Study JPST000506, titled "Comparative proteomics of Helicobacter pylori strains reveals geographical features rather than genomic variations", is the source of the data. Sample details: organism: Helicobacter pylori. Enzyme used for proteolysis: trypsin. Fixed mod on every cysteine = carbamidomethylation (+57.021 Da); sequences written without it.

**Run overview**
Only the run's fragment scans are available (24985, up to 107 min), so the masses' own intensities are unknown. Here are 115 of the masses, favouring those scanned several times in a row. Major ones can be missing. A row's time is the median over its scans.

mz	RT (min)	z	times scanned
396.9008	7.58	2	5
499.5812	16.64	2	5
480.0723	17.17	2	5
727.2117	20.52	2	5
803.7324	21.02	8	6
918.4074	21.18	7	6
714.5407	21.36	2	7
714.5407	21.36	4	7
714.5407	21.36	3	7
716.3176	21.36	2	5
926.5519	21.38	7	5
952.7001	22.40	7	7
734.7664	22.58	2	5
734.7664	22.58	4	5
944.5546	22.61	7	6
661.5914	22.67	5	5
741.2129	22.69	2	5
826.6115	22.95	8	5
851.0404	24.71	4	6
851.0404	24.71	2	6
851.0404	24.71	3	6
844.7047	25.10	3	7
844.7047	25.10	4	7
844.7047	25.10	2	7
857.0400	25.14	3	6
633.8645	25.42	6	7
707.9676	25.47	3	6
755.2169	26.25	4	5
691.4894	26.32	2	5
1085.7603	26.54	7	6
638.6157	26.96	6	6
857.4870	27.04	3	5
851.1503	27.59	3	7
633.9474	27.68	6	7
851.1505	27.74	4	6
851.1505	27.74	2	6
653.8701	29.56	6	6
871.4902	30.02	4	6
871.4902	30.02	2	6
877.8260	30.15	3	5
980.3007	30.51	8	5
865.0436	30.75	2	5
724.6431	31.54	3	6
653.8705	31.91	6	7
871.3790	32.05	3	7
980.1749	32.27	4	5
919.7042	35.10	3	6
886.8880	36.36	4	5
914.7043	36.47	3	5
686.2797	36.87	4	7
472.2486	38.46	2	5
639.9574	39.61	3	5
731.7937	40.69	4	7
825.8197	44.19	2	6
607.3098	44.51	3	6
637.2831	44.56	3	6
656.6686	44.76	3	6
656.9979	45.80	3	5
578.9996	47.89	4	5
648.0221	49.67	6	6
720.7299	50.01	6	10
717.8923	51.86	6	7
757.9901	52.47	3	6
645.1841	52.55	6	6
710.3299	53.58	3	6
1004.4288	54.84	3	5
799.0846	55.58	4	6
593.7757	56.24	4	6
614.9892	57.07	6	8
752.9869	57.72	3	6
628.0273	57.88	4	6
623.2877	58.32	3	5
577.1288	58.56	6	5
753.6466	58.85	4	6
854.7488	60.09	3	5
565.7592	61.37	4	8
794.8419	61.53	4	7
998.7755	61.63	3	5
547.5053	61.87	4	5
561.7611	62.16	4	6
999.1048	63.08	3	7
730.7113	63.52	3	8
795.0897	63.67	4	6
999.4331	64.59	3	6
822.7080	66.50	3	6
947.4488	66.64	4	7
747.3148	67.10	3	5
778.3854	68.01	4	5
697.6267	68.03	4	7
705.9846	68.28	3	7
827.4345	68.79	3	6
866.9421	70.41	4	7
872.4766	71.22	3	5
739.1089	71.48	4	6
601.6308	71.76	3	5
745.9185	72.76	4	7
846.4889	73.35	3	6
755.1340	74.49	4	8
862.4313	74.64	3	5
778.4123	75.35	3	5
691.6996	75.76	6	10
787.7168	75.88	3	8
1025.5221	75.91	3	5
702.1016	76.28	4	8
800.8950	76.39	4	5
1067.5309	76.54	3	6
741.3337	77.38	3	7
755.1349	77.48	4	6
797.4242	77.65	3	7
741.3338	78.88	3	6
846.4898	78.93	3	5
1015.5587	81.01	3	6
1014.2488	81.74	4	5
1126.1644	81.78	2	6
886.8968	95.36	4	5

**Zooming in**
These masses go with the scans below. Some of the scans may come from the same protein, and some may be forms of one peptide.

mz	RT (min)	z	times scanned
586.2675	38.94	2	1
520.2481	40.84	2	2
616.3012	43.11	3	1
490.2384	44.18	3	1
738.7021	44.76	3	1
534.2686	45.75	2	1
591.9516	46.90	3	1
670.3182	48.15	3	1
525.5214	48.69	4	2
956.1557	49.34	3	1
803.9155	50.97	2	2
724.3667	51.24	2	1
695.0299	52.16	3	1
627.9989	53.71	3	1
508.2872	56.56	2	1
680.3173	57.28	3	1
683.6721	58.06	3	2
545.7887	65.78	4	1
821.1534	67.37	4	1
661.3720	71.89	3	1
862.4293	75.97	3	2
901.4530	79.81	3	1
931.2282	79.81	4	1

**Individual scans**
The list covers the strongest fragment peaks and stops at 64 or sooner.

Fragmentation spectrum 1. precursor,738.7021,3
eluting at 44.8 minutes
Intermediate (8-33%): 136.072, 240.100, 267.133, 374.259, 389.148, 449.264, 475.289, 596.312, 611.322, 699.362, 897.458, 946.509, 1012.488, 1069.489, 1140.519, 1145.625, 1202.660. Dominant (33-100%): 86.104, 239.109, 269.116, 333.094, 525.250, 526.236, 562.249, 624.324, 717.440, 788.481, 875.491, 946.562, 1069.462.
Assignments: 475.29 [y5]; 875.49 [y9]; 946.51 [y10]; 1145.63 [y13]; 1202.66 [y14]; 239.11 [b2]; 525.25 [b5]; 624.32 [b6]; 1069.46 [b10]; 1140.52 [b11]; 526.24 [b10-H2O++]; 562.25 [b11-NH3++]
Call: HTTNAVICDGAGAASALETGVAK
Assignment confidence: high, 90%
Source protein: Fumarate reductase flavoprotein subunit (frdA, O06913)

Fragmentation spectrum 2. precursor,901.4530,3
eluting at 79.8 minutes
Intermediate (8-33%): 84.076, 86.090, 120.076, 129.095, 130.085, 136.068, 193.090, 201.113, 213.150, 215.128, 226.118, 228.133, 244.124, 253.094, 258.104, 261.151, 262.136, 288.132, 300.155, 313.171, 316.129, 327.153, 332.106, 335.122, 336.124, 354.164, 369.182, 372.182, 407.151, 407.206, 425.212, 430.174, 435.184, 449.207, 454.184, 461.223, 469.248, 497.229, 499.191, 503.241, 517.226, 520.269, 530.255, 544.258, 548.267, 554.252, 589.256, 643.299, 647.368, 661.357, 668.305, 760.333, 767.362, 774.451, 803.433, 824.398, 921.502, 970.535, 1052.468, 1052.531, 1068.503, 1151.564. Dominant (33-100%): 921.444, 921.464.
Assignments: 262.14 [y2]; 425.21 [y3]; 554.25 [y4]; 668.31 [y5]; 767.36 [y6]; 824.40 [y7]; 921.44 [y8]; 461.22 [y8++]; 1052.47 [y9]; 1151.56 [y10]; 336.12 [b3]; 435.18 [b4]; 548.27 [b5]; 661.36 [b6]; 774.45 [b7]; 130.09 [y1-NH3]; 530.26 [b5-H2O]; 300.16 [int. IDA]
Call: GYDVLLLSDEIDAFVMPGVNEYDK
Assignment confidence: high, 90%
Source protein: Chaperone protein HtpG (htpG, A0AAE7P6Z3)

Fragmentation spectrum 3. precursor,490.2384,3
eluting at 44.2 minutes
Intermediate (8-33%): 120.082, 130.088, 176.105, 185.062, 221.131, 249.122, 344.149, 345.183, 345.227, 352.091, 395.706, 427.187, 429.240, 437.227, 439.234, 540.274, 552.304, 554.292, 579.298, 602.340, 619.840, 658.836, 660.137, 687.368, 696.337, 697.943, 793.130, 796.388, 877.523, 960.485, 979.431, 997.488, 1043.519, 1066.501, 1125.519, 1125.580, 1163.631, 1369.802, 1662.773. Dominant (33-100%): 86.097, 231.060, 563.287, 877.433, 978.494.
Assignments: 552.30 [y4]; 345.18 [y5++]; 395.71 [y6++]; 877.43 [y7]; 978.49 [y8]; 563.29 [y9++]; 231.06 [b2]; 344.15 [b3]; 130.09 [y1-NH3]; 960.49 [y8-H2O]; 249.12 [int. FT]; 86.10 [L/I immonium]; 120.08 [F immonium]
Call: DDIFTSTHIYEK
Assignment confidence: very high, 99%
Source protein: Bifunctional DNA-directed RNA polymerase subunit beta-beta' (rpoBC, O25806)

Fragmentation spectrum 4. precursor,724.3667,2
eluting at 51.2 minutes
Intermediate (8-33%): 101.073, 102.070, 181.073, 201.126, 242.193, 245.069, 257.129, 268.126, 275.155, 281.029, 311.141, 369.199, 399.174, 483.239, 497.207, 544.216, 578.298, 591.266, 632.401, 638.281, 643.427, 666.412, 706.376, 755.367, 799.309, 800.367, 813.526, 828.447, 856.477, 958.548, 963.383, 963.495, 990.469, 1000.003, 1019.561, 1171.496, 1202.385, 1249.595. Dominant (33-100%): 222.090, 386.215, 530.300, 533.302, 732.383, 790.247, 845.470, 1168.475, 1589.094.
Assignments: 386.22 [y3]; 732.38 [y6]; 845.47 [y7]; 958.55 [y8]; 828.45 [y7-NH3]
Call: DESSAILQAFPNR
Assignment confidence: high, 90%
Source protein: Bifunctional enzyme IspD/IspF (ispDF, A0ABD4B3F6)

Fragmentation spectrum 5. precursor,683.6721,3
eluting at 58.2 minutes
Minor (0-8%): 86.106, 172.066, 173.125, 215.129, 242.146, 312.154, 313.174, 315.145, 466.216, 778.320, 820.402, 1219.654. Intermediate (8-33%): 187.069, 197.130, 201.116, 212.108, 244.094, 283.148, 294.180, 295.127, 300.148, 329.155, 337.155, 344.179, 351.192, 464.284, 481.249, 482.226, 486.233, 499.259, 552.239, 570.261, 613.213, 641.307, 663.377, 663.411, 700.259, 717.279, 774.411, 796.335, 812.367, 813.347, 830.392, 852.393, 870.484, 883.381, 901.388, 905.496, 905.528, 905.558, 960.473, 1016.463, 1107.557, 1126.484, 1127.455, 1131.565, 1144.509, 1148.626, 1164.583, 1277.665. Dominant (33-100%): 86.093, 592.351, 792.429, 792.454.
Assignments: 294.18 [y2]; 464.28 [y4]; 592.35 [y6]; 663.38 [y7]; 792.43 [y8]; 905.50 [y9]; 1219.65 [y12]; 717.28 [b8]; 901.39 [b10]; 1144.51 [b12]; 774.41 [y8-H2O]; 1131.57 [y11-NH3]; 613.21 [b7-NH3]; 700.26 [b8-NH3]; 812.37 [b9-H2O]; 813.35 [b9-NH3]; 883.38 [b10-H2O]; 1126.48 [b12-H2O]; 1127.46 [b12-NH3]; 244.09 [int. DQ]
Call: GNASNDASLADQIEAGAIGFK
Assignment confidence: high, 90%
Source protein: Urease subunit beta (ureB, P69996)

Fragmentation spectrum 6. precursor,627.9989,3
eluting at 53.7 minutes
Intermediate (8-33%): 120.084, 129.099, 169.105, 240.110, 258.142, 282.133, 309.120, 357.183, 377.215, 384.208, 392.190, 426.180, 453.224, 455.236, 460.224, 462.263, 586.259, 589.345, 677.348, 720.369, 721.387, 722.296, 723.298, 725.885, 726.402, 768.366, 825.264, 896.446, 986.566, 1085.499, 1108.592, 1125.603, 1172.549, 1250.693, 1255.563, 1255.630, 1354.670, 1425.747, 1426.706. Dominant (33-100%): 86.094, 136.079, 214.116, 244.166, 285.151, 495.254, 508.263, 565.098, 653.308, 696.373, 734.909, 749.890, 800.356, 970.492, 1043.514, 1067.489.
Assignments: 244.17 [y2]; 696.37 [y6]; 896.45 [y8]; 1043.51 [y9]; 749.89 [y14++]; 214.12 [b3]; 285.15 [b4]; 86.09 [L/I immonium]
Call: AAAAVGIDGLFAETHVDPK
Assignment confidence: high, 90%
Source protein: 2-dehydro-3-deoxyphosphooctonate aldolase (kdsA, A0ABD7CB21)

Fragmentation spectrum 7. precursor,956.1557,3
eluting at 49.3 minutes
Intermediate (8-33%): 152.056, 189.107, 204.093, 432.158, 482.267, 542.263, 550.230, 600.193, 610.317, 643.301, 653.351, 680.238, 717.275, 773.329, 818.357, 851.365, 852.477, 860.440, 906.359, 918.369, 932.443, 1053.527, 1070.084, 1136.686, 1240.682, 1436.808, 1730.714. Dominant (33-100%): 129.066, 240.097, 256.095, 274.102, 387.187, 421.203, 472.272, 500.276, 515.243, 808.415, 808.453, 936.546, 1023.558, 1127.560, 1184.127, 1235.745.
Assignments: 610.32 [y5]; 808.42 [y7]; 1023.56 [y9]; 1127.56 [y21++]; 274.10 [b3]; 387.19 [b4]; 500.28 [b5]; 653.35 [y12-NH3++]; 256.10 [b3-H2O]; 482.27 [b5-H2O]; 515.24 [int. PTTNT]
Call: GSEILIDDNSEVSANSVISKPTTNTFK
Assignment confidence: high, 90%
Source protein: a variant or close relative of Bifunctional DNA-directed RNA polymerase subunit beta-beta' (rpoBC, O25806)

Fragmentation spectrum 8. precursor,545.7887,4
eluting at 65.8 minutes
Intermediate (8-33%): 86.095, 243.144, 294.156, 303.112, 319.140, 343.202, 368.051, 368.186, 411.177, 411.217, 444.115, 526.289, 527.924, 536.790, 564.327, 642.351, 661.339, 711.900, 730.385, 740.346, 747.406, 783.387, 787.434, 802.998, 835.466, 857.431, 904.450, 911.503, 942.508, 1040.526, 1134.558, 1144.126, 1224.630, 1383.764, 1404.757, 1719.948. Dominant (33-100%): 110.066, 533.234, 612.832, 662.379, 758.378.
Assignments: 533.23 [y4]; 661.34 [y5]; 1040.53 [y8]; 1224.63 [y10]; 612.83 [y10++]; 711.90 [y12++]; 747.41 [y13++]; 857.43 [b8]; 1404.76 [y12-H2O]; 411.22 [b4-H2O]; 740.35 [b7-H2O]; 86.10 [L/I immonium]
Call: ESVLEEAVVALELHKPCEK
Assignment confidence: high, 90%
Source protein: a variant or close relative of Cytosol aminopeptidase (pepA, O25294)

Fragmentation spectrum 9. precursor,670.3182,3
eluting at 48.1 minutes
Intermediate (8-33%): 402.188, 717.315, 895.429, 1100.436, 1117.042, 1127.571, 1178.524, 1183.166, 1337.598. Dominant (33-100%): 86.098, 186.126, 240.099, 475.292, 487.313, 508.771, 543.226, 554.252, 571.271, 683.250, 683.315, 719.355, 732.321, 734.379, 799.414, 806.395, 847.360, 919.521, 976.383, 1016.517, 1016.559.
Assignments: 475.29 [y4]; 719.36 [y6]; 806.40 [y7]; 508.77 [y9++]; 1127.57 [y10-H2O]; 847.36 [b8-NH3]; 86.10 [L/I immonium]
Call: DGANTLEYEPLSDESLQK
Assignment confidence: low, 60%
Source protein: Flagellar M-ring protein (BB413_03765, A0A2A6XDU5), if the peptide is right

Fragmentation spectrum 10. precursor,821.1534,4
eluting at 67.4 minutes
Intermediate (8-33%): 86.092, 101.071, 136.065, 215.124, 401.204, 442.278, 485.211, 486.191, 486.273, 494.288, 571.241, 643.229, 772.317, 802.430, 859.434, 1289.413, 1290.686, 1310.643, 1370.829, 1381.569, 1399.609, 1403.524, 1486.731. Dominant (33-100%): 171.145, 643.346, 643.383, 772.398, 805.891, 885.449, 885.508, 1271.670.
Assignments: 643.35 [y5]; 772.40 [y6]; 1271.67 [y11]; 401.20 [b4]; 486.19 [b9++]
Call: VVSDDCGTHKGIEITDIAVGSELIEPLEER
Assignment confidence: low, 60%
Source protein: a variant or close relative of Bifunctional DNA-directed RNA polymerase subunit beta-beta' (rpoBC, O25806), if the peptide is right

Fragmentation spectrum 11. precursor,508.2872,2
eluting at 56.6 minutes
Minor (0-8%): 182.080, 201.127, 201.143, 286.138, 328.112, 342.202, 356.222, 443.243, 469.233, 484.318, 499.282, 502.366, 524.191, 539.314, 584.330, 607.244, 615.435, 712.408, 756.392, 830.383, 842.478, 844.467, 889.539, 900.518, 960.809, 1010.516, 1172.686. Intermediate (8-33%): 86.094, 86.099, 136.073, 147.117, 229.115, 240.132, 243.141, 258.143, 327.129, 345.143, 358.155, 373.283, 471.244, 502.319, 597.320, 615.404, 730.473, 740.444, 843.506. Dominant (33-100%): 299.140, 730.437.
Assignments: 373.28 [y3]; 502.32 [y4]; 615.40 [y5]; 730.44 [y6]; 843.51 [y7]; 900.52 [y8]; 286.14 [b3]; 756.39 [b7]; 484.32 [y4-H2O]; 712.41 [y6-H2O]; 258.14 [a3]; 499.28 [prec-H2O++]; 342.20 [int. IDL]; 471.24 [int. IDLE]; 86.09 [L/I immonium]
Call: DGIDLELLK
Assignment confidence: very high, 99%
Source protein: NADP-specific glutamate dehydrogenase (gdhA, P55990)

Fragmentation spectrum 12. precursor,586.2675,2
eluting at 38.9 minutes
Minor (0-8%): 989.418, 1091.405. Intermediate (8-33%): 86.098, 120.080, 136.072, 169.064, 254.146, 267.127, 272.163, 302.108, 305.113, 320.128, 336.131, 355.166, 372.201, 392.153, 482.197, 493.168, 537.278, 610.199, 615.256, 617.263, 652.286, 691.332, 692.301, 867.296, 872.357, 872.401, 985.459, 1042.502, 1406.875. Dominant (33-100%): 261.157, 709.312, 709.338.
Assignments: 261.16 [y2]; 652.29 [y5]; 709.31 [y6]; 355.17 [y6++]; 985.46 [y8]; 1042.50 [y9]; 692.30 [y6-NH3]; 169.06 [b2-H2O]; 617.26 [b6-H2O]; 272.16 [a3]; 86.10 [L/I immonium]; 120.08 [F immonium]
Call: EGLYGDFENK
Assignment confidence: very high, 98%
Source protein: Chaperone protein HtpG (htpG, A0AAE7P6Z3)

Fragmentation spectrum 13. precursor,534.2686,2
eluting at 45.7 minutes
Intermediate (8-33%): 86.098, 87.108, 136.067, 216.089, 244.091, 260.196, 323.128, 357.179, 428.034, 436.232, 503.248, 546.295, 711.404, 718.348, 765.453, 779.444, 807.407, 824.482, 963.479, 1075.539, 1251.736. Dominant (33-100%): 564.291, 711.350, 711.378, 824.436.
Assignments: 436.23 [y3]; 564.29 [y4]; 711.35 [y5]; 824.44 [y6]; 244.09 [b2]; 357.18 [b3]; 807.41 [y6-NH3]; 86.10 [L/I immonium]
Call: NELFQFNR
Assignment confidence: very high, 98%
Source protein: Urease H (ureH, Q9S0Q0)

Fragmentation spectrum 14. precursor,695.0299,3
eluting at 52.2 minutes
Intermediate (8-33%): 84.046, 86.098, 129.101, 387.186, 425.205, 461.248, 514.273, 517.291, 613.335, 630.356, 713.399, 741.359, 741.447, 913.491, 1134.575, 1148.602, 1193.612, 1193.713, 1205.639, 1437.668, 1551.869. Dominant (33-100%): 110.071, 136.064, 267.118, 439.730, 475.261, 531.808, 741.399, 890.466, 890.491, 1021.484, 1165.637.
Assignments: 517.29 [y4]; 890.47 [y7]; 1021.48 [y8]; 1134.58 [y9]; 1205.64 [y10]; 514.27 [b4]; 613.34 [b5]; 741.40 [b6]; 439.73 [b7++]; 1193.61 [b10]; 387.19 [y3-NH3]; 713.40 [a6]; 84.05 [E-H2O immonium]; 86.10 [L/I immonium]; 110.07 [H immonium]
Call: DRIEVQHALMPFELQEK
Assignment confidence: high, 90%
Source protein: Fumarate reductase flavoprotein subunit (frdA, O06913)

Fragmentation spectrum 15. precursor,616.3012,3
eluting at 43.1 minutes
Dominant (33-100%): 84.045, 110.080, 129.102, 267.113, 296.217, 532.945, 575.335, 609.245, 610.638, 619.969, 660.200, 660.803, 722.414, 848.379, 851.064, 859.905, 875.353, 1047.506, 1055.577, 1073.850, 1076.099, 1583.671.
Assignments: 575.34 [y5]; 722.41 [y6]; 859.91 [y15++]; 875.35 [b8]; 129.10 [y1-H2O]; 1583.67 [b14-H2O]; 84.05 [E-H2O immonium]
Call: KSEGDNEDLHFLDTVK
Assignment confidence: high, 90%
Source protein: Fumarate reductase flavoprotein subunit (frdA, O06913)

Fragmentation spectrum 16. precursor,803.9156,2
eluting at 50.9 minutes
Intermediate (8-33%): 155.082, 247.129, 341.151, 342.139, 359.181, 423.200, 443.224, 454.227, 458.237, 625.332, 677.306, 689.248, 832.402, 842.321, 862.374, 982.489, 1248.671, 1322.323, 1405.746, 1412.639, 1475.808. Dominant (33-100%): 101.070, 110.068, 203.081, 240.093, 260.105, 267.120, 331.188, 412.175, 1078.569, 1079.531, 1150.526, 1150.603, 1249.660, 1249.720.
Assignments: 1248.67 [y11]; 203.08 [b2]; 260.11 [b3]; 359.18 [b4]; 458.24 [b5]; 982.49 [b10]; 101.07 [Q immonium]
Call: MAGVVAPQDIVDYTK
Assignment confidence: high, 90%
Source protein: DUF1104 domain-containing protein (F7218_05370, A0A7K1P0Q4)

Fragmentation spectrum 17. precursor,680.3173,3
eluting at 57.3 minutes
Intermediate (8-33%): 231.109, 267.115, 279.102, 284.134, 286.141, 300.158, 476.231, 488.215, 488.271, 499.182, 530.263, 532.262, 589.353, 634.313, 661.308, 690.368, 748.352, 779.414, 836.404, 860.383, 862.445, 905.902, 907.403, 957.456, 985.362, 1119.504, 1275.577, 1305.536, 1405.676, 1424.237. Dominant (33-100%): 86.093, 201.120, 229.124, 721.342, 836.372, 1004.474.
Assignments: 634.31 [y5]; 721.34 [y6]; 836.37 [y7]; 907.40 [y8]; 1004.47 [y9]; 1119.50 [y10]; 905.90 [y17++]; 229.12 [b2]; 300.16 [b3]; 661.31 [b6-H2O]; 201.12 [a2]; 286.14 [int. GID]
Call: DIAMTFAGIDPADSEEQTK
Assignment confidence: high, 90%
Source protein: a variant or close relative of Fumarate reductase flavoprotein subunit (frdA, O06913)

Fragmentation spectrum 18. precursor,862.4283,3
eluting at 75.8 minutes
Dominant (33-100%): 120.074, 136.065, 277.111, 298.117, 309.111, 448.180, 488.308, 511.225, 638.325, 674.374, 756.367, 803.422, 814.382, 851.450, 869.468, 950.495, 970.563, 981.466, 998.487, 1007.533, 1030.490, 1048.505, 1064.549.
Assignments: 488.31 [y4]; 674.37 [y6]; 803.42 [y7]; 950.50 [y8]; 1064.55 [y9]; 756.37 [b7]; 998.49 [b9]; 638.33 [y11-H2O++]; 511.23 [b5-NH3]; 851.45 [b8-H2O]; 981.47 [b9-NH3]
Call: QGNLDVELEFFQTNFEGEIIDK
Assignment confidence: high, 90%
Source protein: 3-dehydroquinate dehydratase (aroQ, A0A1A9H9H9) (or a close relative)

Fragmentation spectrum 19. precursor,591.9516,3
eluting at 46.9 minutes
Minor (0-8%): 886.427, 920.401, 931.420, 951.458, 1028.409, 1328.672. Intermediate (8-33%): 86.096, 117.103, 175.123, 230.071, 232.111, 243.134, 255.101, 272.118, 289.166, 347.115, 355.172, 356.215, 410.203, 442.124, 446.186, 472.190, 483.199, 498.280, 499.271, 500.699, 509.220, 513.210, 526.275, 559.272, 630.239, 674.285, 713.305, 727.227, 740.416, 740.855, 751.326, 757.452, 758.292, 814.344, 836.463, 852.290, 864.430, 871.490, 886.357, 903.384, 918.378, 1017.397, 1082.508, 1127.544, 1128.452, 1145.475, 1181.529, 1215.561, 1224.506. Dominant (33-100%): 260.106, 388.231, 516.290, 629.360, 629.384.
Assignments: 289.17 [y2]; 388.23 [y3]; 516.29 [y4]; 629.38 [y5]; 871.49 [y7]; 1215.56 [y10]; 1328.67 [y11]; 260.11 [b2]; 446.19 [b3]; 559.27 [b4]; 674.29 [b5]; 903.38 [b7]; 1017.40 [b8]; 1145.48 [b9]; 498.28 [y4-H2O]; 499.27 [y4-NH3]; 740.42 [y6-NH3]; 886.36 [b7-NH3]; 1128.45 [b9-NH3]; 232.11 [a2]; 86.10 [L/I immonium]
Call: VCWLDDNNQIQVNR
Assignment confidence: very high, 99%
Source protein: NADP-specific glutamate dehydrogenase (gdhA, P55990)

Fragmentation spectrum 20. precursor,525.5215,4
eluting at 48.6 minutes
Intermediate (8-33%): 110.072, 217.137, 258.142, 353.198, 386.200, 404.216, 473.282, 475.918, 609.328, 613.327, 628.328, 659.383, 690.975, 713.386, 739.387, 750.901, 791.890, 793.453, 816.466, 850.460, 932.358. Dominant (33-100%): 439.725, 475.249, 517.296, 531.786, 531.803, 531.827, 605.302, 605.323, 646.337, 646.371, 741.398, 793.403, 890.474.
Against scan 14, the neutral mass is about 15.99 Da heavier. Recurring here: scan 14's b5, b6, b7++, y4 and y7.
Assignments: 404.22 [y3]; 517.30 [y4]; 646.34 [y5]; 793.40 [y6]; 890.47 [y7]; 613.33 [b5]; 741.40 [b6]; 439.73 [b7++]; 475.25 [b8++]; 531.79 [b9++]; 605.30 [b10++]; 791.89 [b13++]; 258.14 [y2-H2O]; 386.20 [y3-H2O]; 628.33 [y5-H2O]; 713.39 [a6]; 110.07 [H immonium]
Call: DRIEVQHALM(ox)PFELQEK
Assignment confidence: very high, 99%
Source protein: Fumarate reductase flavoprotein subunit (frdA, O06913)

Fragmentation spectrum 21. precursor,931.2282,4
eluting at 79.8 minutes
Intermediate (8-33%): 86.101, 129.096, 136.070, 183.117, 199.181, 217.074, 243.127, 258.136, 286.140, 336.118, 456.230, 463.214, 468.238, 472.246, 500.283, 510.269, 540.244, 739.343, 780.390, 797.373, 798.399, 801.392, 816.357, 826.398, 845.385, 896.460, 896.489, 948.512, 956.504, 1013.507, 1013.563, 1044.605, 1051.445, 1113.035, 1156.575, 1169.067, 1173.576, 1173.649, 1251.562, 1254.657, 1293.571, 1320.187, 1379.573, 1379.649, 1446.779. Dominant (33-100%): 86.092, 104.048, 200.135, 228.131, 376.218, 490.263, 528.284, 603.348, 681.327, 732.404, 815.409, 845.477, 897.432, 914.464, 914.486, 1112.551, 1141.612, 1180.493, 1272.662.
Assignments: 376.22 [y3]; 490.26 [y4]; 603.35 [y5]; 845.48 [y7]; 1169.07 [y20++]; 228.13 [b3]; 528.28 [b6]; 914.46 [b10]; 472.25 [y4-H2O]; 956.50 [y8-NH3]; 1156.58 [y10-NH3]; 510.27 [b6-H2O]; 797.37 [b9-H2O]; 896.46 [b10-H2O]; 897.43 [b10-NH3]; 500.28 [a6]; 286.14 [int. IGD]; 336.12 [int. GDY]
Call: LGGNSVSEAVVAGMIIGDYFASHCLEAQIEINTQK
Assignment confidence: high, 90%
Source protein: Fumarate reductase flavoprotein subunit (frdA, O06913)

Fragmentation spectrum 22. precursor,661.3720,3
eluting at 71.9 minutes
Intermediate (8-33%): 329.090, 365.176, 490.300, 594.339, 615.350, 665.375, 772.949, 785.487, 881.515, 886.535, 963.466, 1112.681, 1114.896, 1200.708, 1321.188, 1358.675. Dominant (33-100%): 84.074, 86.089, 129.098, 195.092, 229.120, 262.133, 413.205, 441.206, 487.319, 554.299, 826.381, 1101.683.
Assignments: 487.32 [y4]; 785.49 [y7]; 886.54 [y8]; 1200.71 [y11]; 665.38 [y12++]; 441.21 [b4]; 413.21 [a4]
Call: (pyro)-QTDLIVEVSQTNAIINIK
Assignment confidence: high, 90%
Source protein: 2-dehydro-3-deoxyphosphooctonate aldolase (kdsA, A0ABD7CB21)

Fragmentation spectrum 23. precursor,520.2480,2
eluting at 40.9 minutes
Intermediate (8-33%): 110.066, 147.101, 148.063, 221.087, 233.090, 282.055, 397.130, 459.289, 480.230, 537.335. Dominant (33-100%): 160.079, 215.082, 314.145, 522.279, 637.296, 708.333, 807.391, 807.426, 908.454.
Assignments: 637.30 [y5]; 708.33 [y6]; 807.39 [y7]; 908.45 [y8]; 215.08 [b2-H2O]
Call: MTVADFEAR
Assignment confidence: very high, 99%
Source protein: DUF1104 domain-containing protein (F7218_05370, A0A7K1P0Q4)

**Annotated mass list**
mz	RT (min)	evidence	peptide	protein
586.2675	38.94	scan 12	EGLYGDFENK	htpG
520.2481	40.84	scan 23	MTVADFEAR	DUF1104 domain-containing protein (A0A7K1P0Q4)
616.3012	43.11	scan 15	KSEGDNEDLHFLDTVK	frdA
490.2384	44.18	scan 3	DDIFTSTHIYEK	rpoBC
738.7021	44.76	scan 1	HTTNAVICDGAGAASALETGVAK	frdA
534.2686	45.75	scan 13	NELFQFNR	ureH
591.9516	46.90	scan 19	VCWLDDNNQIQVNR	gdhA
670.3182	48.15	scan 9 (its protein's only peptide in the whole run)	DGANTLEYEPLSDESLQK (uncertain)	Flagellar M-ring protein (A0A2A6XDU5), if the peptide is right (rests on one peptide)
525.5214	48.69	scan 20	DRIEVQHALM(ox)PFELQEK	frdA
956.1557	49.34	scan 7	GSEILIDDNSEVSANSVISKPTTNTFK	a variant or close relative of rpoBC
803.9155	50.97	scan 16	MAGVVAPQDIVDYTK	DUF1104 domain-containing protein (A0A7K1P0Q4)
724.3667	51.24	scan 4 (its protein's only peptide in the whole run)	DESSAILQAFPNR	ispDF (rests on one peptide)
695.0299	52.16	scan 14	DRIEVQHALMPFELQEK	frdA
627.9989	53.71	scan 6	AAAAVGIDGLFAETHVDPK	kdsA
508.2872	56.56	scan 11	DGIDLELLK	gdhA
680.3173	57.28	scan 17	DIAMTFAGIDPADSEEQTK	a variant or close relative of frdA
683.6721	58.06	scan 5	GNASNDASLADQIEAGAIGFK	ureB
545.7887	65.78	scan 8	ESVLEEAVVALELHKPCEK	a variant or close relative of pepA
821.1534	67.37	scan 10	VVSDDCGTHKGIEITDIAVGSELIEPLEER (uncertain)	a variant or close relative of rpoBC, if the peptide is right
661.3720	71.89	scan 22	(pyro)-QTDLIVEVSQTNAIINIK	kdsA
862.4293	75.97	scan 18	QGNLDVELEFFQTNFEGEIIDK	aroQ (or a close relative)
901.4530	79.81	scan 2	GYDVLLLSDEIDAFVMPGVNEYDK	htpG
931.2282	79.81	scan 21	LGGNSVSEAVVAGMIIGDYFASHCLEAQIEINTQK	frdA

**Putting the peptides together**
- Scans 1, 14, 15, 17, 20 and 21: 5 peptides of Fumarate reductase flavoprotein subunit (frdA, O06913) or of its close relatives.
- Scans 2 and 12: 2 peptides of Chaperone protein HtpG (htpG, A0AAE7P6Z3). These scans cover residues 388-397 and 455-478 of its 621 residues.
- Scans 3 and 7: 2 peptides of Bifunctional DNA-directed RNA polymerase subunit beta-beta' (rpoBC, O25806) or of its close relatives. Scan 10 may belong here too.
- Scans 6 and 22: 2 peptides of 2-dehydro-3-deoxyphosphooctonate aldolase (kdsA, A0ABD7CB21). These scans cover residues 113-130 and 229-247 of its 276 residues.
- Scans 11 and 19: 2 peptides of NADP-specific glutamate dehydrogenase (gdhA, P55990). These scans cover residues 61-74 and 268-276 of its 448 residues.
- Scans 16 and 23: 2 peptides of DUF1104 domain-containing protein (F7218_05370, A0A7K1P0Q4). These scans cover residues 34-48 and 80-88 of its 156 residues.